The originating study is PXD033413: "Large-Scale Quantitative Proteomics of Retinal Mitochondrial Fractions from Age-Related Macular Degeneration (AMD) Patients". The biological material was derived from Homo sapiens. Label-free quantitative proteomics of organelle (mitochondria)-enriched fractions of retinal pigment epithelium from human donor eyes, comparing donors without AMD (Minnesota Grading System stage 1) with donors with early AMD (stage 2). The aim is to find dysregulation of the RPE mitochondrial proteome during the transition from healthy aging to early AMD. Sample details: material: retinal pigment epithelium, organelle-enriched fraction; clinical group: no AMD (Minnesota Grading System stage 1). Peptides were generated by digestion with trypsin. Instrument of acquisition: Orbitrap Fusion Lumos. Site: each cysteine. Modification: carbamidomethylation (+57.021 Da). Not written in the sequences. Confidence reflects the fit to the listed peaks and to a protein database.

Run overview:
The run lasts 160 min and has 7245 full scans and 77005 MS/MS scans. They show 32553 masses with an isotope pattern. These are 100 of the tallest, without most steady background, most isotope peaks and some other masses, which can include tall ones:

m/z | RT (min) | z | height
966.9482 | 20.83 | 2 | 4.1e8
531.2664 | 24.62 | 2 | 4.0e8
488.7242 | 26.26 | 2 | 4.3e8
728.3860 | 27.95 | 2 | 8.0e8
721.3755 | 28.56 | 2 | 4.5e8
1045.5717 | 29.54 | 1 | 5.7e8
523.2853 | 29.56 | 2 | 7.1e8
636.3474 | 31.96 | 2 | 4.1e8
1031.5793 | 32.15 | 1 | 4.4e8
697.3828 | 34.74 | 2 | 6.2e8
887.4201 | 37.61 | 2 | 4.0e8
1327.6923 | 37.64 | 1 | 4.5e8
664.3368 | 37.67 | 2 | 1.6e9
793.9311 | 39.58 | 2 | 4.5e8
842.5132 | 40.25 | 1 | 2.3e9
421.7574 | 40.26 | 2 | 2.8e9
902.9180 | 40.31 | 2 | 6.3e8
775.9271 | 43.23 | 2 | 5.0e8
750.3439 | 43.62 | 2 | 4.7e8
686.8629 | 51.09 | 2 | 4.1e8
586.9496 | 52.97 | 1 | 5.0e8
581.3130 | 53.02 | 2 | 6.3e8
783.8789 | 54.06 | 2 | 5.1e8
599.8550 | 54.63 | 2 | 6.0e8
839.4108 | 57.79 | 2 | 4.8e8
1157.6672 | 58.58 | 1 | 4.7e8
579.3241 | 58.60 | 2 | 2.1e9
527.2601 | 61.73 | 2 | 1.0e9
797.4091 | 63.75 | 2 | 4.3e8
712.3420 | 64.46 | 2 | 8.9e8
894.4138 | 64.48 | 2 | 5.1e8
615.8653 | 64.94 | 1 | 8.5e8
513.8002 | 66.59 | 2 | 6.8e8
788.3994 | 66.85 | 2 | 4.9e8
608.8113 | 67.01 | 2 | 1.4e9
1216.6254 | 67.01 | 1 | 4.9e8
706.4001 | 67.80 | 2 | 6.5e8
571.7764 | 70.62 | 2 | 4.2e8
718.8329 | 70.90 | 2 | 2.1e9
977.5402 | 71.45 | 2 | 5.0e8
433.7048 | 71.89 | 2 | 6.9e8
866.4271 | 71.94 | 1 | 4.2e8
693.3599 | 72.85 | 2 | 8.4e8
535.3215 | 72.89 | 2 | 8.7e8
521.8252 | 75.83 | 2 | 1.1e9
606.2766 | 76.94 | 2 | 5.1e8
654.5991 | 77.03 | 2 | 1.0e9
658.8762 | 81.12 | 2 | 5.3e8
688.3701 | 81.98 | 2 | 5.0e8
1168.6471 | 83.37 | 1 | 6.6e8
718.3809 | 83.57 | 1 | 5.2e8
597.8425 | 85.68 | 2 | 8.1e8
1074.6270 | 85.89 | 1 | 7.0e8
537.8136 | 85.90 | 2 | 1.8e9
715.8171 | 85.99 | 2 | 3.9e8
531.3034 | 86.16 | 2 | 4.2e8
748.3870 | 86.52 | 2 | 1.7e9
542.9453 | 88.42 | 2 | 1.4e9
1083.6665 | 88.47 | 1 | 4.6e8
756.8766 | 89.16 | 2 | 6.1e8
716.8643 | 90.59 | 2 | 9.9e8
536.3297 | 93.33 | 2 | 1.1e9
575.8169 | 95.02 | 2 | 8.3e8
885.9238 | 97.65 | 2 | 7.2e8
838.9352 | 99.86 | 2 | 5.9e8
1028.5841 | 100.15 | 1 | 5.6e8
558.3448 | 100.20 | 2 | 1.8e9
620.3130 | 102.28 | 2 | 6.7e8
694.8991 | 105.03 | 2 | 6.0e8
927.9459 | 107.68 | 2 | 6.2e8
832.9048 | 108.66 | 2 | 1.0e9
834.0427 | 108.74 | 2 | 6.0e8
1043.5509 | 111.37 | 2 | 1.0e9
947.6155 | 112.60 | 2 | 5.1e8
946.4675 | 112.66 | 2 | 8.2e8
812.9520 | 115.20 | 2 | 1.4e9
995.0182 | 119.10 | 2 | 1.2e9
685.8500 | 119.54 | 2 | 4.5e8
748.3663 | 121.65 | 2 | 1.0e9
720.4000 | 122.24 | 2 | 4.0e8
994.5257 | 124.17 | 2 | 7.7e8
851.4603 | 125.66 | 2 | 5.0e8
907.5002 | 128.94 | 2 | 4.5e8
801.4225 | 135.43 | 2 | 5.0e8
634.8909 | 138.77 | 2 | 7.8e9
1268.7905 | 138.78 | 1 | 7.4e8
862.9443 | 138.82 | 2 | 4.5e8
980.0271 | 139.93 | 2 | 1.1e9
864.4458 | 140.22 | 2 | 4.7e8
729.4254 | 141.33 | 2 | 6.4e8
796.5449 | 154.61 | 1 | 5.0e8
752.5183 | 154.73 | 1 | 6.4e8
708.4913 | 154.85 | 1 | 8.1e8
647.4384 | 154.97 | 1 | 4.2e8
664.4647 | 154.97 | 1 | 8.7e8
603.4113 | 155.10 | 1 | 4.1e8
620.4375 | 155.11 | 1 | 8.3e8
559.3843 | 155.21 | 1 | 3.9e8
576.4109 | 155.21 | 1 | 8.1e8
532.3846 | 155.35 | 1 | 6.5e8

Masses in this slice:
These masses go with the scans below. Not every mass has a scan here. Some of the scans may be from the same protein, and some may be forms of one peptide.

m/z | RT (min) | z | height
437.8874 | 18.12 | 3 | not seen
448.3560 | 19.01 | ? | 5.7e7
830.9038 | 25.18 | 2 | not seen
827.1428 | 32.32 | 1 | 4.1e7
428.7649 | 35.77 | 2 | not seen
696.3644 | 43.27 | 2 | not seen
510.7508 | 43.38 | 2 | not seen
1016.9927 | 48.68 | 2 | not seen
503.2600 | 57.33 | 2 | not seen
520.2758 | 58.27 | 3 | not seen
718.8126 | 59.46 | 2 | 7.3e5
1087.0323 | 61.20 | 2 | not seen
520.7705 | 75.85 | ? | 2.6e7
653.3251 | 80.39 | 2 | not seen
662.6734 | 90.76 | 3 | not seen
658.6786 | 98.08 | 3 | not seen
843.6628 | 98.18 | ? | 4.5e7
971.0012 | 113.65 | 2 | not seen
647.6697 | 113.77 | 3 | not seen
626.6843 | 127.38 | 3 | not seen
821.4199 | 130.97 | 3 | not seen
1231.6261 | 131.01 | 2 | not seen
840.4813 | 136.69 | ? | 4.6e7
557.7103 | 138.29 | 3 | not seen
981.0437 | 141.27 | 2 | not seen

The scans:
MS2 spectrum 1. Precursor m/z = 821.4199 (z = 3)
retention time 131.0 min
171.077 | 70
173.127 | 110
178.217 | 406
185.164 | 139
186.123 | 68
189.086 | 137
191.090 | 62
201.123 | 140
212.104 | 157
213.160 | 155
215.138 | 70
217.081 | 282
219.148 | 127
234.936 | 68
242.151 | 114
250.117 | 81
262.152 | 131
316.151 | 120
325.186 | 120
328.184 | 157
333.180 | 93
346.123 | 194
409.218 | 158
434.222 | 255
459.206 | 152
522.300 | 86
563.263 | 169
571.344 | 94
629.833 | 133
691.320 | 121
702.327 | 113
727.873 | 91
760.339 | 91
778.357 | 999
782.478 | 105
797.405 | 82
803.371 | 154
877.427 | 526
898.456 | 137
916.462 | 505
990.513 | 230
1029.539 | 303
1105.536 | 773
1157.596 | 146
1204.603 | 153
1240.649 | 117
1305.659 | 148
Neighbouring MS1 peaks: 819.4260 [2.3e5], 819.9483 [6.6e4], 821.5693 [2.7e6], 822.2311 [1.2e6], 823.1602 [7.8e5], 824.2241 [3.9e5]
First choice: SEEIKDTILQTVDLVSQETGEK
Match confidence: almost certain, 99%
Peak annotations:
  333.18 y3+
  434.22 y4+
  563.26 y5+
  691.32 y6+
  778.36 y7+
  877.43 y8+
  990.51 y9+
  1105.54 y10+
  1204.60 y11+
  1305.66 y12+
  217.08 b2+
  346.12 b3+
  459.21 b4+
  702.33 b6+
  803.37 b7+
  916.46 b8+
  1029.54 b9+
  1157.60 b10+
  629.83 b11++
  316.15 y3-NH3+
  760.34 y7-H2O+
  898.46 b8-H2O+
  1240.65 b11-H2O+
  727.87 b13-H2O++
  189.09 a2+
  173.13 internal TV-CO
  185.16 internal LV-CO
  201.12 internal TV
  213.16 internal LV
  215.14 internal TI
  242.15 internal LQ
  328.18 internal VDL

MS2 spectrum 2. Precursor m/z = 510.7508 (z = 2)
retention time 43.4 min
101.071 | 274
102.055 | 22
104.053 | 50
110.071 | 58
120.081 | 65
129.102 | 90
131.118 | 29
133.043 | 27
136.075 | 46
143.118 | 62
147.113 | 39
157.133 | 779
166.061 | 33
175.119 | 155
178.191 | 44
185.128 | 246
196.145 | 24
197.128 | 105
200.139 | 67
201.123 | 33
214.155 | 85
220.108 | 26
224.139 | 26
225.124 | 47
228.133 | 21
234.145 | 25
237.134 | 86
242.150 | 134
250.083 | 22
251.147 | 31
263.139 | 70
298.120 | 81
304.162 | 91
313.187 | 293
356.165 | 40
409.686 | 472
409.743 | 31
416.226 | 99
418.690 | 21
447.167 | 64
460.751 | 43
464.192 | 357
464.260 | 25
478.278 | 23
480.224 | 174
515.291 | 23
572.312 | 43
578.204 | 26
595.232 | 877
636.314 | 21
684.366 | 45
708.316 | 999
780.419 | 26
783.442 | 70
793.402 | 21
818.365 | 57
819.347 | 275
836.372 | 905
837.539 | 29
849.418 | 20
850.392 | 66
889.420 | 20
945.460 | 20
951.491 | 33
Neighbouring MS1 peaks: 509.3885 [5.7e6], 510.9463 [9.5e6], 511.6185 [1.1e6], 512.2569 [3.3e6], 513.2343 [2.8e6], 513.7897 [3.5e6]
First choice: ALQIMCER
Match confidence: almost certain, 99%
Peak annotations:
  175.12 y1+
  304.16 y2+
  464.19 y3+
  595.23 y4+
  298.12 y4++
  708.32 y5+
  836.37 y6+
  418.69 y6++
  185.13 b2+
  313.19 b3+
  447.17 y3-NH3+
  578.20 y4-NH3+
  818.37 y6-H2O+
  819.35 y6-NH3+
  409.69 y6-H2O++
  157.13 a2+
  214.16 internal LQ-CO
  242.15 internal LQ
  101.07 immonium Q
  102.06 immonium E
  104.05 immonium M
  133.04 immonium C(cam)

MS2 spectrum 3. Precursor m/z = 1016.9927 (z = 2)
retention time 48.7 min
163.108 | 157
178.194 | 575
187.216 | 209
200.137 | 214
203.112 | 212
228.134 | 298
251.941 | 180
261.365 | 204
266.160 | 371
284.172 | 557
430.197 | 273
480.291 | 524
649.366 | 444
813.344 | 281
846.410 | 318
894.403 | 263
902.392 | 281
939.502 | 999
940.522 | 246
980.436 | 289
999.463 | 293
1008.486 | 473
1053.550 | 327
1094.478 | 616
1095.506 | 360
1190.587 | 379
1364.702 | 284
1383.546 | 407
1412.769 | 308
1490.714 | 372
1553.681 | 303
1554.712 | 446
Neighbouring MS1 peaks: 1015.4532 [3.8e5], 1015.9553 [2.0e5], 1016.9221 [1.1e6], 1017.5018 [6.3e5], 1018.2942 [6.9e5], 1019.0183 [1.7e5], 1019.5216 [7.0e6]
First choice: NLDSLGNEHNPFSQPVHK
Match confidence: highly likely, 90%
Peak annotations:
  284.17 y2+
  480.29 y4+
  939.50 y8+
  1053.55 y9+
  1190.59 y10+
  1490.71 y13+
  228.13 b2+
  430.20 b4+
  980.44 b9+
  1094.48 b10+
  1553.68 b14+
  266.16 y2-H2O+
  200.14 a2+
  1008.49 precursor-NH3++

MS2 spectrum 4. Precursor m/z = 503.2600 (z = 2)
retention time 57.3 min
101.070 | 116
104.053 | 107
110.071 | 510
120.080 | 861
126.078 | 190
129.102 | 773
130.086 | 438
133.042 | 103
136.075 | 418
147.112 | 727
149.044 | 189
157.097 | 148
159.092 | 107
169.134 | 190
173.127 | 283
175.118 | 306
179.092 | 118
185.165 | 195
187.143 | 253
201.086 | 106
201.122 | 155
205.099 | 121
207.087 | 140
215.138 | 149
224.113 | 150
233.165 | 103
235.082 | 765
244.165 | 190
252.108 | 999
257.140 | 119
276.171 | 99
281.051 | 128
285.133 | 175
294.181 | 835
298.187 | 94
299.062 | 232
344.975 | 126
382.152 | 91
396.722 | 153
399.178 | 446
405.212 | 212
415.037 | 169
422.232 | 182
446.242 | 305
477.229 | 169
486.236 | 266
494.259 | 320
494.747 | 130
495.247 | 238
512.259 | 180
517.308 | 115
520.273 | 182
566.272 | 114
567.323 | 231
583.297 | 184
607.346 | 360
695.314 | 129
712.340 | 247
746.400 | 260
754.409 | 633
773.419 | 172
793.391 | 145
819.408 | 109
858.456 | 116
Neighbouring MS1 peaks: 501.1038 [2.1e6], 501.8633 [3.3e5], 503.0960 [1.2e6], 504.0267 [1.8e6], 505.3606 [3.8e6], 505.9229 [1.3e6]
First choice: NHFIAEFK
Match confidence: almost certain, 99%
Peak annotations:
  147.11 y1+
  294.18 y2+
  494.26 y4+
  607.35 y5+
  754.41 y6+
  446.24 y7++
  252.11 b2+
  399.18 b3+
  512.26 b4+
  583.30 b5+
  712.34 b6+
  129.10 y1-H2O+
  130.09 y1-NH3+
  276.17 y2-H2O+
  405.21 y3-H2O+
  477.23 y4-NH3+
  235.08 b2-NH3+
  382.15 b3-NH3+
  566.27 b5-NH3+
  695.31 b6-NH3+
  224.11 a2+
  494.75 precursor-NH3++
  201.09 internal AE
  257.14 internal HF-CO
  285.13 internal HF
  110.07 immonium H
  120.08 immonium F

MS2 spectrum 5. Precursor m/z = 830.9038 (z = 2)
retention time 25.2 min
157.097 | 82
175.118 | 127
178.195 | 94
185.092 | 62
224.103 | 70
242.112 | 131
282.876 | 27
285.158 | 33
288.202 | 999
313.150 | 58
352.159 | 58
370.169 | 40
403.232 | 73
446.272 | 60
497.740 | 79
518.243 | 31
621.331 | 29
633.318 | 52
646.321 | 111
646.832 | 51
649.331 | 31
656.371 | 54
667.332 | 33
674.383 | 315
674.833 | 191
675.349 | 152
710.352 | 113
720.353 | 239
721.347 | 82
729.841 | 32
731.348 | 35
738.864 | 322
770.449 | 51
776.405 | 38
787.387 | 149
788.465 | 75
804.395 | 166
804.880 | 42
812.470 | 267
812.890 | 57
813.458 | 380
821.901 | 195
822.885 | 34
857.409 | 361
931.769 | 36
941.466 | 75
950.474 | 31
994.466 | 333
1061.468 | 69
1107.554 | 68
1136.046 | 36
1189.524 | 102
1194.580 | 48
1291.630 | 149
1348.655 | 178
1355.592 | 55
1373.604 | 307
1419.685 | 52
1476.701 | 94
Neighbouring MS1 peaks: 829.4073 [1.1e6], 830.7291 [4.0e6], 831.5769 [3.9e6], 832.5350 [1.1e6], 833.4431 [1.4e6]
First choice: SPGAGPSLHHSTEDLR
Match confidence: almost certain, 99%
Peak annotations:
  175.12 y1+
  288.20 y2+
  403.23 y3+
  633.32 y5+
  720.35 y6+
  857.41 y7+
  994.47 y8+
  497.74 y8++
  1107.55 y9+
  1194.58 y10+
  1291.63 y11+
  646.32 y11++
  1348.66 y12+
  674.83 y12++
  1419.69 y13+
  710.35 y13++
  1476.70 y14+
  738.86 y14++
  787.39 y15++
  185.09 b2+
  242.11 b3+
  313.15 b4+
  370.17 b5+
  667.33 b8+
  804.40 b9+
  941.47 b10+
  1373.60 b14+
  224.10 b3-H2O+
  352.16 b5-H2O+
  649.33 b8-H2O+
  1355.59 b14-H2O+
  157.10 a2+
  776.41 a9+
  821.90 precursor-H2O++

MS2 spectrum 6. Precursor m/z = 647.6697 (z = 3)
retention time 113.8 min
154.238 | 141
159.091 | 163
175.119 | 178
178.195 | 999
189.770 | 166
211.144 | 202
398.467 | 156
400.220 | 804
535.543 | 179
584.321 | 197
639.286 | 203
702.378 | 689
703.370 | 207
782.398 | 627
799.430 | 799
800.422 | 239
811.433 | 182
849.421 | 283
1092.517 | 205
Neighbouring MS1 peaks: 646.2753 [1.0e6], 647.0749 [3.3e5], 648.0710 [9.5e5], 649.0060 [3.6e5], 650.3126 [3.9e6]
First choice: MPLLELGGETTPPLSTER
Match confidence: highly likely, 90%
Peak annotations:
  175.12 y1+
  702.38 y6+
  799.43 y7+
  400.22 y7++
  800.42 y15++
  811.43 b8+
  782.40 y7-NH3+
  211.14 internal PL

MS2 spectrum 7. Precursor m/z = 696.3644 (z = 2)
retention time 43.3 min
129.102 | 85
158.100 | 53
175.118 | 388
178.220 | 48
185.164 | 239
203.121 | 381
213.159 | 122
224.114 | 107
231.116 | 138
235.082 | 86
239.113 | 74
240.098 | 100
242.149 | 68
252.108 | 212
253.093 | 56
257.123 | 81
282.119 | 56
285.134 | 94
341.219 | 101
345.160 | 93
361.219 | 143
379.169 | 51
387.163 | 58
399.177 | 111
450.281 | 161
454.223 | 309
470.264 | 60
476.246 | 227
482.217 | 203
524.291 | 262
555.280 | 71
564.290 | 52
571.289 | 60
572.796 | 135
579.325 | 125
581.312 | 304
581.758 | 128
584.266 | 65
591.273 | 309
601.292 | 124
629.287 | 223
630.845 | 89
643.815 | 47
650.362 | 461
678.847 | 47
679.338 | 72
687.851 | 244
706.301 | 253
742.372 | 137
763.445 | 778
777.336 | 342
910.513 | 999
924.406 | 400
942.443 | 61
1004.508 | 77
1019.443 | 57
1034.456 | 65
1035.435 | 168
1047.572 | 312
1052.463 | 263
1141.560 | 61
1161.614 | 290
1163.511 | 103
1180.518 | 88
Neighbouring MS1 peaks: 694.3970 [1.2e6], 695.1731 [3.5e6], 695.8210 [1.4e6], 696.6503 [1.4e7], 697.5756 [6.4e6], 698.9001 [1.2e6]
First choice: MVNHFIAEFKR
Match confidence: almost certain, 99%
Peak annotations:
  175.12 y1+
  450.28 y3+
  579.33 y4+
  650.36 y5+
  763.45 y6+
  910.51 y7+
  1047.57 y8+
  524.29 y8++
  1161.61 y9+
  581.31 y9++
  630.85 y10++
  231.12 b2+
  345.16 b3+
  482.22 b4+
  629.29 b5+
  742.37 b6+
  942.44 b8+
  572.80 y9-NH3++
  203.12 a2+
  454.22 a4+
  601.29 a5+
  687.85 precursor-NH3++
  224.11 internal NH-CO
  252.11 internal NH
  285.13 internal HF
  399.18 internal NHF
  476.25 internal AEFK

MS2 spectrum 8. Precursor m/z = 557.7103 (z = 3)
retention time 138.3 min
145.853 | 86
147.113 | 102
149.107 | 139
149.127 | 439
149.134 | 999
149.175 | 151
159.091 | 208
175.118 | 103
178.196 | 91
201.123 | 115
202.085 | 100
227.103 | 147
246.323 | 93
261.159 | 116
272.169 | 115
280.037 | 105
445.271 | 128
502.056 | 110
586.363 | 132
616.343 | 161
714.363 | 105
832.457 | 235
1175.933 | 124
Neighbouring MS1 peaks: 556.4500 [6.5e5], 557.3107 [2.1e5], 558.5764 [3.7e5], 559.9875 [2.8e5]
First choice: no confident match

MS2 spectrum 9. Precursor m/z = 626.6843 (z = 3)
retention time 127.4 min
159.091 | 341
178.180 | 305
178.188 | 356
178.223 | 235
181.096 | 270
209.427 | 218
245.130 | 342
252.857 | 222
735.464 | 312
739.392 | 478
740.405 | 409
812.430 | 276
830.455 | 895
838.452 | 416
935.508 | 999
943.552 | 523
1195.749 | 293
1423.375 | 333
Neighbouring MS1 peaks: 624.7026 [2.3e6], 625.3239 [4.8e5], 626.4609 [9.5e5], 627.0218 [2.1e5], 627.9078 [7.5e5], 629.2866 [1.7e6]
First choice: [-17.0265]-QPPPLKWLPVGPHIMGK
Match confidence: highly likely, 90%
Peak annotations:
  739.39 y7+
  838.45 y8+
  935.51 y9+
  830.46 b7+
  943.55 b8+
  812.43 b7-H2O+
  181.10 a2+
  245.13 internal IM
  159.09 immonium W

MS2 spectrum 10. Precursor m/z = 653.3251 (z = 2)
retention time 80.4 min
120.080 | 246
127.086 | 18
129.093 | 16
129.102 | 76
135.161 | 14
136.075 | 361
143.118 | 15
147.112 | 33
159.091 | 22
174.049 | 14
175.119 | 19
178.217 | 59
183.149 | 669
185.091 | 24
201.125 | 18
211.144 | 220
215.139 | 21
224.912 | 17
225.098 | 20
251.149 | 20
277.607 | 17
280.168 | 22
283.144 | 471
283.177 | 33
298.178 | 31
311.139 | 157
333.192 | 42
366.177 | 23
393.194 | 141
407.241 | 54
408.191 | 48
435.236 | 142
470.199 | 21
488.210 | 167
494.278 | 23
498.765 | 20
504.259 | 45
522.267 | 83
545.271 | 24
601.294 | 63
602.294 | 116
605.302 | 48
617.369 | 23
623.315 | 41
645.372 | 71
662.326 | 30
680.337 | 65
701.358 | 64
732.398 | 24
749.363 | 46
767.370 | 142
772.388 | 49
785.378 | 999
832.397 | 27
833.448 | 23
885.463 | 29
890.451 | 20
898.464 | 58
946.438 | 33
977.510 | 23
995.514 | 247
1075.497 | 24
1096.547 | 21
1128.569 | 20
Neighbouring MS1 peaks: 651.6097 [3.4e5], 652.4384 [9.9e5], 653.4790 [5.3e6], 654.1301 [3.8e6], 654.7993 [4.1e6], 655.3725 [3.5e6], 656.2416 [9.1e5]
First choice: FYPIPSLHSTGS
Match confidence: highly likely, 90%
Peak annotations:
  488.21 y5+
  601.29 y6+
  785.38 y8+
  393.19 y8++
  898.46 y9+
  995.51 y10+
  311.14 b2+
  408.19 b3+
  470.20 y5-H2O+
  767.37 y8-H2O+
  977.51 y10-H2O+
  283.14 a2+
  183.15 internal PI-CO
  185.09 internal PS
  201.13 internal SL
  211.14 internal PI
  225.10 internal HS
  251.15 internal LH
  280.17 internal IPS-H2O
  298.18 internal IPS
  435.24 internal PSLH
  522.27 internal PSLHS
  623.32 internal PSLHST
  645.37 internal PIPSLH
  120.08 immonium F
  136.08 immonium Y

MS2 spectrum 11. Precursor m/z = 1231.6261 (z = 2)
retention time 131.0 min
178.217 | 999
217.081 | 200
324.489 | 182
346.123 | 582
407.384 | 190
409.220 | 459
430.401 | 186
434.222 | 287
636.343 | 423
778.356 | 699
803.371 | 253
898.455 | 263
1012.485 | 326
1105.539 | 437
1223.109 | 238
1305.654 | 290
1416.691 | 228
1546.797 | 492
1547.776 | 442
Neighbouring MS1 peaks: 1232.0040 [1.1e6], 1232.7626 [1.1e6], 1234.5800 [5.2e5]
Same neutral mass as scan 1, at another charge and at about the same time. Shared peaks include that scan's b2+, b3+, b7+, y4+, y7+, y10+ and y12+.
First choice: SEEIKDTILQTVDLVSQETGEK
Match confidence: highly likely, 90%
Peak annotations:
  434.22 y4+
  778.36 y7+
  1105.54 y10+
  1305.65 y12+
  1546.80 y14+
  217.08 b2+
  346.12 b3+
  803.37 b7+
  1416.69 y13-NH3+
  898.46 b8-H2O+
  1223.11 precursor-NH3++

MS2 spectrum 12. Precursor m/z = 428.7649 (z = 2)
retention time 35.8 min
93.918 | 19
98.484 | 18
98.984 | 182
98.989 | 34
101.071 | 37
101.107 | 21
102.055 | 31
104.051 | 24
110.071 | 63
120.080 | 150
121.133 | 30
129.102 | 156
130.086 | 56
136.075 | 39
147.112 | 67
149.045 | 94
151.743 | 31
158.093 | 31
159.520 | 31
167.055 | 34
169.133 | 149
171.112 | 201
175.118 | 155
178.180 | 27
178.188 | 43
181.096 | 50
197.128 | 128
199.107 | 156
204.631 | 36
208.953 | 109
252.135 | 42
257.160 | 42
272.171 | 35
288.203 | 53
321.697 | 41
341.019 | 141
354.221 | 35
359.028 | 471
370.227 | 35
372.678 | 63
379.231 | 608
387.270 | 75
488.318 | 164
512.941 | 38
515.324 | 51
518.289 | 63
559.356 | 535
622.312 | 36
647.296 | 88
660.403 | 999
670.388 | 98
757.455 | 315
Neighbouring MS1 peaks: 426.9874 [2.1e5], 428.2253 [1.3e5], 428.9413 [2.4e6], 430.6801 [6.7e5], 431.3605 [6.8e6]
First choice: VPTATLVR
Match confidence: almost certain, 99%
Peak annotations:
  175.12 y1+
  387.27 y3+
  488.32 y4+
  559.36 y5+
  660.40 y6+
  757.46 y7+
  379.23 y7++
  197.13 b2+
  158.09 y1-NH3+
  257.16 y2-NH3+
  321.70 y6-H2O++
  370.23 y7-H2O++
  169.13 a2+
  171.11 internal PT-CO
  181.10 internal PT-H2O
  199.11 internal PT

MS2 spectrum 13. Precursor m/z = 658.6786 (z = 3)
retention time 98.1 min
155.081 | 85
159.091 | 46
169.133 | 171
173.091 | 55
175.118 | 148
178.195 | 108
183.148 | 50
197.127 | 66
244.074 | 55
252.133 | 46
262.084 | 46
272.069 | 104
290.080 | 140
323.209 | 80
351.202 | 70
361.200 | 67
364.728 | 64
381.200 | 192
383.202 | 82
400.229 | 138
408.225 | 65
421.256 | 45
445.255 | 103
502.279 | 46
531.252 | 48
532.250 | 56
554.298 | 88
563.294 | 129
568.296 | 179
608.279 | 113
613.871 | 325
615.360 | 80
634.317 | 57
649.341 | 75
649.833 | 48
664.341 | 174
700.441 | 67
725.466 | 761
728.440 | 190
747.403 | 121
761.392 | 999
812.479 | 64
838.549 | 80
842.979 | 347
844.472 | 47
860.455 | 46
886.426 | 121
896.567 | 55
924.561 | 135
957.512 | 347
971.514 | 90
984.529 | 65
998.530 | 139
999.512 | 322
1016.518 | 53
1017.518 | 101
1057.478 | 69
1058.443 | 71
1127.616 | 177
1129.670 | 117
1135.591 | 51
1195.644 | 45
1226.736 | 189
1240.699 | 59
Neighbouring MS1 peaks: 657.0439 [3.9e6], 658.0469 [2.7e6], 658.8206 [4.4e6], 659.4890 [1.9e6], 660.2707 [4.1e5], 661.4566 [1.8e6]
First choice: ECPPIHIGLPVPTYPQR
Match confidence: almost certain, 99%
Peak annotations:
  175.12 y1+
  400.23 y3+
  563.29 y4+
  664.34 y5+
  761.39 y6+
  381.20 y6++
  860.46 y7+
  957.51 y8+
  1127.62 y10+
  1240.70 y11+
  842.98 y15++
  290.08 b2+
  1017.52 b9+
  383.20 y3-NH3+
  272.07 b2-H2O+
  886.43 b8-H2O+
  999.51 b9-H2O+
  262.08 a2+
  169.13 internal PV-CO
  197.13 internal PV
  421.26 internal IHIG
  445.26 internal PPIH
  615.36 internal PPIHIG

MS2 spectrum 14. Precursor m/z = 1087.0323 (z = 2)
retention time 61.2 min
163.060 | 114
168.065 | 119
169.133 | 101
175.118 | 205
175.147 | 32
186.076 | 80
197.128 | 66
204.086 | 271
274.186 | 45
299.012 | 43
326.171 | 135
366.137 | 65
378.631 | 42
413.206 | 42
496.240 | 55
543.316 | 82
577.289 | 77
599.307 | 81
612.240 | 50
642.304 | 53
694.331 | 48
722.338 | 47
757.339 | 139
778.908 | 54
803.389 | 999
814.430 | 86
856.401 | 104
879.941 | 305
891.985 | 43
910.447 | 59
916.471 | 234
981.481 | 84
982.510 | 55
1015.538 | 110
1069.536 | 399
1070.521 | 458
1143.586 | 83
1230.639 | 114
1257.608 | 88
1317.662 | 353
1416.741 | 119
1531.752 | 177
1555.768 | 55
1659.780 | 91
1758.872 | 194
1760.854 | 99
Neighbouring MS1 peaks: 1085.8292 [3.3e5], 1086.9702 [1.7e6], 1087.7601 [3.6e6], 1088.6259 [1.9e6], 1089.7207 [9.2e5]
First choice: PVESTQDVSSQVIPESSEVR
Match confidence: almost certain, 99%
Peak annotations:
  175.12 y1+
  274.19 y2+
  577.29 y5+
  803.39 y7+
  916.47 y8+
  1015.54 y9+
  1143.59 y10+
  1230.64 y11+
  1317.66 y12+
  1416.74 y13+
  1531.75 y14+
  1760.85 y16+
  197.13 b2+
  326.17 b3+
  413.21 b4+
  642.30 b6+
  757.34 b7+
  856.40 b8+
  1257.61 b12+
  496.24 b5-H2O+
  169.13 a2+

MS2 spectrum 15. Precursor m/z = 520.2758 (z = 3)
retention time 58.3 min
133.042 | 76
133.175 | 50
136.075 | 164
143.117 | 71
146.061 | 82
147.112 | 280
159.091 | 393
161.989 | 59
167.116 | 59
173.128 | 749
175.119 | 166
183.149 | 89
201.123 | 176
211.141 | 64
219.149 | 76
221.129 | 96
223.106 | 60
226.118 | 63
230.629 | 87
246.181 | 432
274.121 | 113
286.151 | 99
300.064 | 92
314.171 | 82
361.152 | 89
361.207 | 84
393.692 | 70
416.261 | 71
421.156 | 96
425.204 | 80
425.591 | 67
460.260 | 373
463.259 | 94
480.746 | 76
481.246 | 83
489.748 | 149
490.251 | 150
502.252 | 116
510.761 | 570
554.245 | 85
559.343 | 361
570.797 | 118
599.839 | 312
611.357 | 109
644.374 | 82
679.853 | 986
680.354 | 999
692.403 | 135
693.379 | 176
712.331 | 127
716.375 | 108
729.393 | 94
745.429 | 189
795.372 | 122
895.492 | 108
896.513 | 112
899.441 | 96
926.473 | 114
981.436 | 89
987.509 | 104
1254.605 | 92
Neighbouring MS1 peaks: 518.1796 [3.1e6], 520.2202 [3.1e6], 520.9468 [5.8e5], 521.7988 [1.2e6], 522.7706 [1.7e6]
First choice: SLCFRPGPALPSTR
Match confidence: highly likely, 90%
Peak annotations:
  175.12 y1+
  230.63 y4++
  644.37 y6+
  895.49 y9+
  599.84 y11++
  679.85 y12++
  201.12 b2+
  361.15 b3+
  314.17 y6-NH3++
  173.13 a2+
  226.12 internal GPA
  133.04 immonium C(cam)
  680.35 y12++ isotope

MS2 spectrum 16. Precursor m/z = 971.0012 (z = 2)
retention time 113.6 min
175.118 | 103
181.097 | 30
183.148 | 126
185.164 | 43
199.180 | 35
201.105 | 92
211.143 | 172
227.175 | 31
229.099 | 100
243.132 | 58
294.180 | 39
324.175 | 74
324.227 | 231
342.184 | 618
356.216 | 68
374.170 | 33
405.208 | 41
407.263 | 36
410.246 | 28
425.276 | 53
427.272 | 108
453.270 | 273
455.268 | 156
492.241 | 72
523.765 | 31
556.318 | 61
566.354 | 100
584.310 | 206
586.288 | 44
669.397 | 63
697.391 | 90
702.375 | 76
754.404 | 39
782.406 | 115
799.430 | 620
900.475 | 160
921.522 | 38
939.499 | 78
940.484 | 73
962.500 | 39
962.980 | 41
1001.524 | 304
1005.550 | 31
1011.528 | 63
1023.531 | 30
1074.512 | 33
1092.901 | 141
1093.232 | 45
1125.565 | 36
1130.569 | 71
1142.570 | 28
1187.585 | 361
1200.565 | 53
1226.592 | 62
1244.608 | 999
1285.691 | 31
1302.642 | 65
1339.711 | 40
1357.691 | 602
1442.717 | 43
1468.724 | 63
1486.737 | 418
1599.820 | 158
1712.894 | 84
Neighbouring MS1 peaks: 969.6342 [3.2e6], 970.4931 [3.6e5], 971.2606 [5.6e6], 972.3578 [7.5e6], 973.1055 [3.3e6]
Same neutral mass as scan 6, at another charge and at about the same time. The peaks in common include scan 6's y1+, y6+ and y7+.
First choice: MPLLELGGETTPPLSTER
Match confidence: almost certain, 99%
Peak annotations:
  175.12 y1+
  405.21 y3+
  492.24 y4+
  702.38 y6+
  799.43 y7+
  900.48 y8+
  1001.52 y9+
  1130.57 y10+
  1187.59 y11+
  1244.61 y12+
  1357.69 y13+
  1486.74 y14+
  1599.82 y15+
  1712.89 y16+
  229.10 b2+
  342.18 b3+
  455.27 b4+
  584.31 b5+
  697.39 b6+
  940.48 b9+
  1142.57 b11+
  782.41 y7-NH3+
  1226.59 y12-H2O+
  1468.72 y14-H2O+
  324.18 b3-H2O+
  201.11 a2+
  427.27 a4+
  556.32 a5+
  669.40 a6+
  183.15 internal PL-CO
  199.18 internal LL-CO
  211.14 internal PL
  227.18 internal LL
  243.13 internal LE
  324.23 internal PLL
  356.22 internal LLE
  453.27 internal PLLE
  566.35 internal PLLEL

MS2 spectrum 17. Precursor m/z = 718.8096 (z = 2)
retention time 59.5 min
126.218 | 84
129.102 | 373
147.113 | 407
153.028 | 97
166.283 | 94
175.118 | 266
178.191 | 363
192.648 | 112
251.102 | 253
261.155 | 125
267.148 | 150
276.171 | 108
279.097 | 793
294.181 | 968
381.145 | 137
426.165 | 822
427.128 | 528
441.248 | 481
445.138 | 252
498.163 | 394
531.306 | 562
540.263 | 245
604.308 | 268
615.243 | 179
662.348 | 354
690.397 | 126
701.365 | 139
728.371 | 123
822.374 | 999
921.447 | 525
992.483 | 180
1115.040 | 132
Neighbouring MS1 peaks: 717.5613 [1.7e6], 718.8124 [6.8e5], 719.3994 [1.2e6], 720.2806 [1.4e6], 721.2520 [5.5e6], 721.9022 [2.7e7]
First choice: [-17.0265]-QMDSAVCMPMKR
Match confidence: almost certain, 99%
Peak annotations:
  175.12 y1+
  531.31 y4+
  662.35 y5+
  822.37 y6+
  921.45 y7+
  992.48 y8+
  540.26 y9++
  445.14 b4+
  615.24 b6+
  427.13 b4-H2O+
  498.16 b5-H2O+

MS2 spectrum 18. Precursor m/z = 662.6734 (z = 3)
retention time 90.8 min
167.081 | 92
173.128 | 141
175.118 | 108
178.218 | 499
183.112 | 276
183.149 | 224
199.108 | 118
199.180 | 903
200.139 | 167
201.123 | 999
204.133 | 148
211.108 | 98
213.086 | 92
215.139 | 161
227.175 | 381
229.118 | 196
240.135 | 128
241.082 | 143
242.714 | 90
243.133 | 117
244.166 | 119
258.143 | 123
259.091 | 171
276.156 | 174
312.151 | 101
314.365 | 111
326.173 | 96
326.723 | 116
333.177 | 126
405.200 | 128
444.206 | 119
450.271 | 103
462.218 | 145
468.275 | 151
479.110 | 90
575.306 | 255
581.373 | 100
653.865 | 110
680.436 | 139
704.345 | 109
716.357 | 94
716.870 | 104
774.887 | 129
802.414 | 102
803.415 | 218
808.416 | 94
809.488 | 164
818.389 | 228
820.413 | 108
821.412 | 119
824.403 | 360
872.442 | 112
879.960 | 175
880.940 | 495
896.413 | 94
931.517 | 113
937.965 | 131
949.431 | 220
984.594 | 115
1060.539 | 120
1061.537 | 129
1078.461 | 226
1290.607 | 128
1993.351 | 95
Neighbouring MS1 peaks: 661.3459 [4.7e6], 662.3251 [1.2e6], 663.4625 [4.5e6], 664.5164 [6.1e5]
First choice: EVPIKEIVEMNEIEEGK
Match confidence: almost certain, 99%
Peak annotations:
  204.13 y2+
  333.18 y3+
  462.22 y4+
  575.31 y5+
  704.35 y6+
  818.39 y7+
  949.43 y8+
  1078.46 y9+
  1290.61 y11+
  229.12 b2+
  326.17 b3+
  809.49 b7+
  444.21 y4-H2O+
  211.11 b2-H2O+
  201.12 a2+
  680.44 internal PIKEIV

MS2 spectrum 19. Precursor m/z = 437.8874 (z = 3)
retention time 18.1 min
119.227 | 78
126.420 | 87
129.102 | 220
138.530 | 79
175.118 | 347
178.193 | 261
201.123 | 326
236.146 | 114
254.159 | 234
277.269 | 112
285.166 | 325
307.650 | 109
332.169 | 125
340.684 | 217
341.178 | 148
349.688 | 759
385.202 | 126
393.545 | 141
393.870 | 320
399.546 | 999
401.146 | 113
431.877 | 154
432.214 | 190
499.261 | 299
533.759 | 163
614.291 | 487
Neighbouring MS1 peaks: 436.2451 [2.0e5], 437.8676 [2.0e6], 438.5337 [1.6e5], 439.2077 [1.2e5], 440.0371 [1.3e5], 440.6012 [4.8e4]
First choice: DLRNDEHTRR
Match confidence: highly likely, 90%
Peak annotations:
  175.12 y1+
  285.17 y4++
  349.69 y5++
  399.55 y9+++
  499.26 b4+
  614.29 b5+
  307.65 b5++
  340.68 y5-H2O++
  341.18 y5-NH3++
  533.76 y8-NH3++
  201.12 a2+
  432.21 precursor-NH3+++

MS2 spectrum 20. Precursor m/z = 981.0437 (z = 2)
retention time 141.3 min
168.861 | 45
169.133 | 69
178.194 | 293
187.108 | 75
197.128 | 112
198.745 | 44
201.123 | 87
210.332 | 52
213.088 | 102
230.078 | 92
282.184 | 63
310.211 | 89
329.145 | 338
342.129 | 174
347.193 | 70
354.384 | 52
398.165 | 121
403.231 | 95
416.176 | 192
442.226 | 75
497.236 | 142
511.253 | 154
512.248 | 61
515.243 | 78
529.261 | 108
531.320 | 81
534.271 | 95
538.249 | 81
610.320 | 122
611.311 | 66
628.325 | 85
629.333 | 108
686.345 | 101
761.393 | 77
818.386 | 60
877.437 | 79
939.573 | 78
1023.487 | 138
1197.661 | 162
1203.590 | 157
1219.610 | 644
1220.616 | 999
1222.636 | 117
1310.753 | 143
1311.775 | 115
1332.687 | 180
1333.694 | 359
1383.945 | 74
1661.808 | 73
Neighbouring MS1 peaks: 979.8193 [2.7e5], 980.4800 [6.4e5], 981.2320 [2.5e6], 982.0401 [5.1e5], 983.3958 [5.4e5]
First choice: PDEPVLLEEPVVLALAEK
Match confidence: highly likely, 90%
Peak annotations:
  347.19 y3+
  531.32 y5+
  939.57 y9+
  1197.66 y11+
  1310.75 y12+
  213.09 b2+
  342.13 b3+
  538.25 b5+

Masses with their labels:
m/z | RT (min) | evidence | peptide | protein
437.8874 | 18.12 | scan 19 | DLRNDEHTRR | RHOA
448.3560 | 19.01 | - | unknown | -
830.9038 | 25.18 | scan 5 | SPGAGPSLHHSTEDLR | SLC4A5
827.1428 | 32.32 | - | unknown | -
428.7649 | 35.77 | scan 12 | VPTATLVR | PTGFRN
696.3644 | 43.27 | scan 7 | MVNHFIAEFKR | HSPA8
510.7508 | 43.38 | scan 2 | ALQIMCER | ACAD11
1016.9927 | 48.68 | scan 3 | NLDSLGNEHNPFSQPVHK | CRYBG1
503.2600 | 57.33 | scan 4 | NHFIAEFK | HSPA8
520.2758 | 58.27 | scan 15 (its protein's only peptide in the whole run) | SLCFRPGPALPSTR | PROSER2 (rests on one peptide)
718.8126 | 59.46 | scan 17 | [-17.0265]-QMDSAVCMPMKR | CRYBG1
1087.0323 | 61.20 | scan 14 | PVESTQDVSSQVIPESSEVR | CRYBG1
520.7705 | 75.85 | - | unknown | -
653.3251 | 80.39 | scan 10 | FYPIPSLHSTGS | SLK
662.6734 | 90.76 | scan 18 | EVPIKEIVEMNEIEEGK | SLK
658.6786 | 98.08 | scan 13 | ECPPIHIGLPVPTYPQR | SLC4A5
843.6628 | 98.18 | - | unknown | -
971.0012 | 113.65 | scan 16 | MPLLELGGETTPPLSTER | CRYBG1
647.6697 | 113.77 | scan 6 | MPLLELGGETTPPLSTER | CRYBG1
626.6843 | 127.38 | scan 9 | [-17.0265]-QPPPLKWLPVGPHIMGK | TMT1B
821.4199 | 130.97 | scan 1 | SEEIKDTILQTVDLVSQETGEK | SLK
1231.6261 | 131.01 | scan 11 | SEEIKDTILQTVDLVSQETGEK | SLK
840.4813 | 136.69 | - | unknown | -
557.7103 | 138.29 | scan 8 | unknown | -
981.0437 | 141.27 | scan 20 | PDEPVLLEEPVVLALAEK | AKR1A1

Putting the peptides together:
- Scans 1, 10, 11 and 18: 3 peptides of STE20-like serine/threonine-protein kinase (SLK, Q9H2G2). These scans cover residues 488-509, 599-615 and 1224-1235 of its 1235 residues.
- Scans 3, 6, 14, 16 and 17: 4 peptides of Beta/gamma crystallin domain-containing protein 1 (CRYBG1, Q9Y4K1). These scans cover residues 657-674, 923-940, 963-982 and 1114-1125 of its 2131 residues.
- Scans 4 and 7: 2 peptides of Heat shock cognate 71 kDa protein (HSPA8, P11142). These scans cover residues 237-247 of its 646 residues.
- Scans 5 and 13: 2 peptides of Electrogenic sodium bicarbonate cotransporter 4 (SLC4A5, Q9BY07). These scans cover residues 27-43 and 245-260 of its 1137 residues.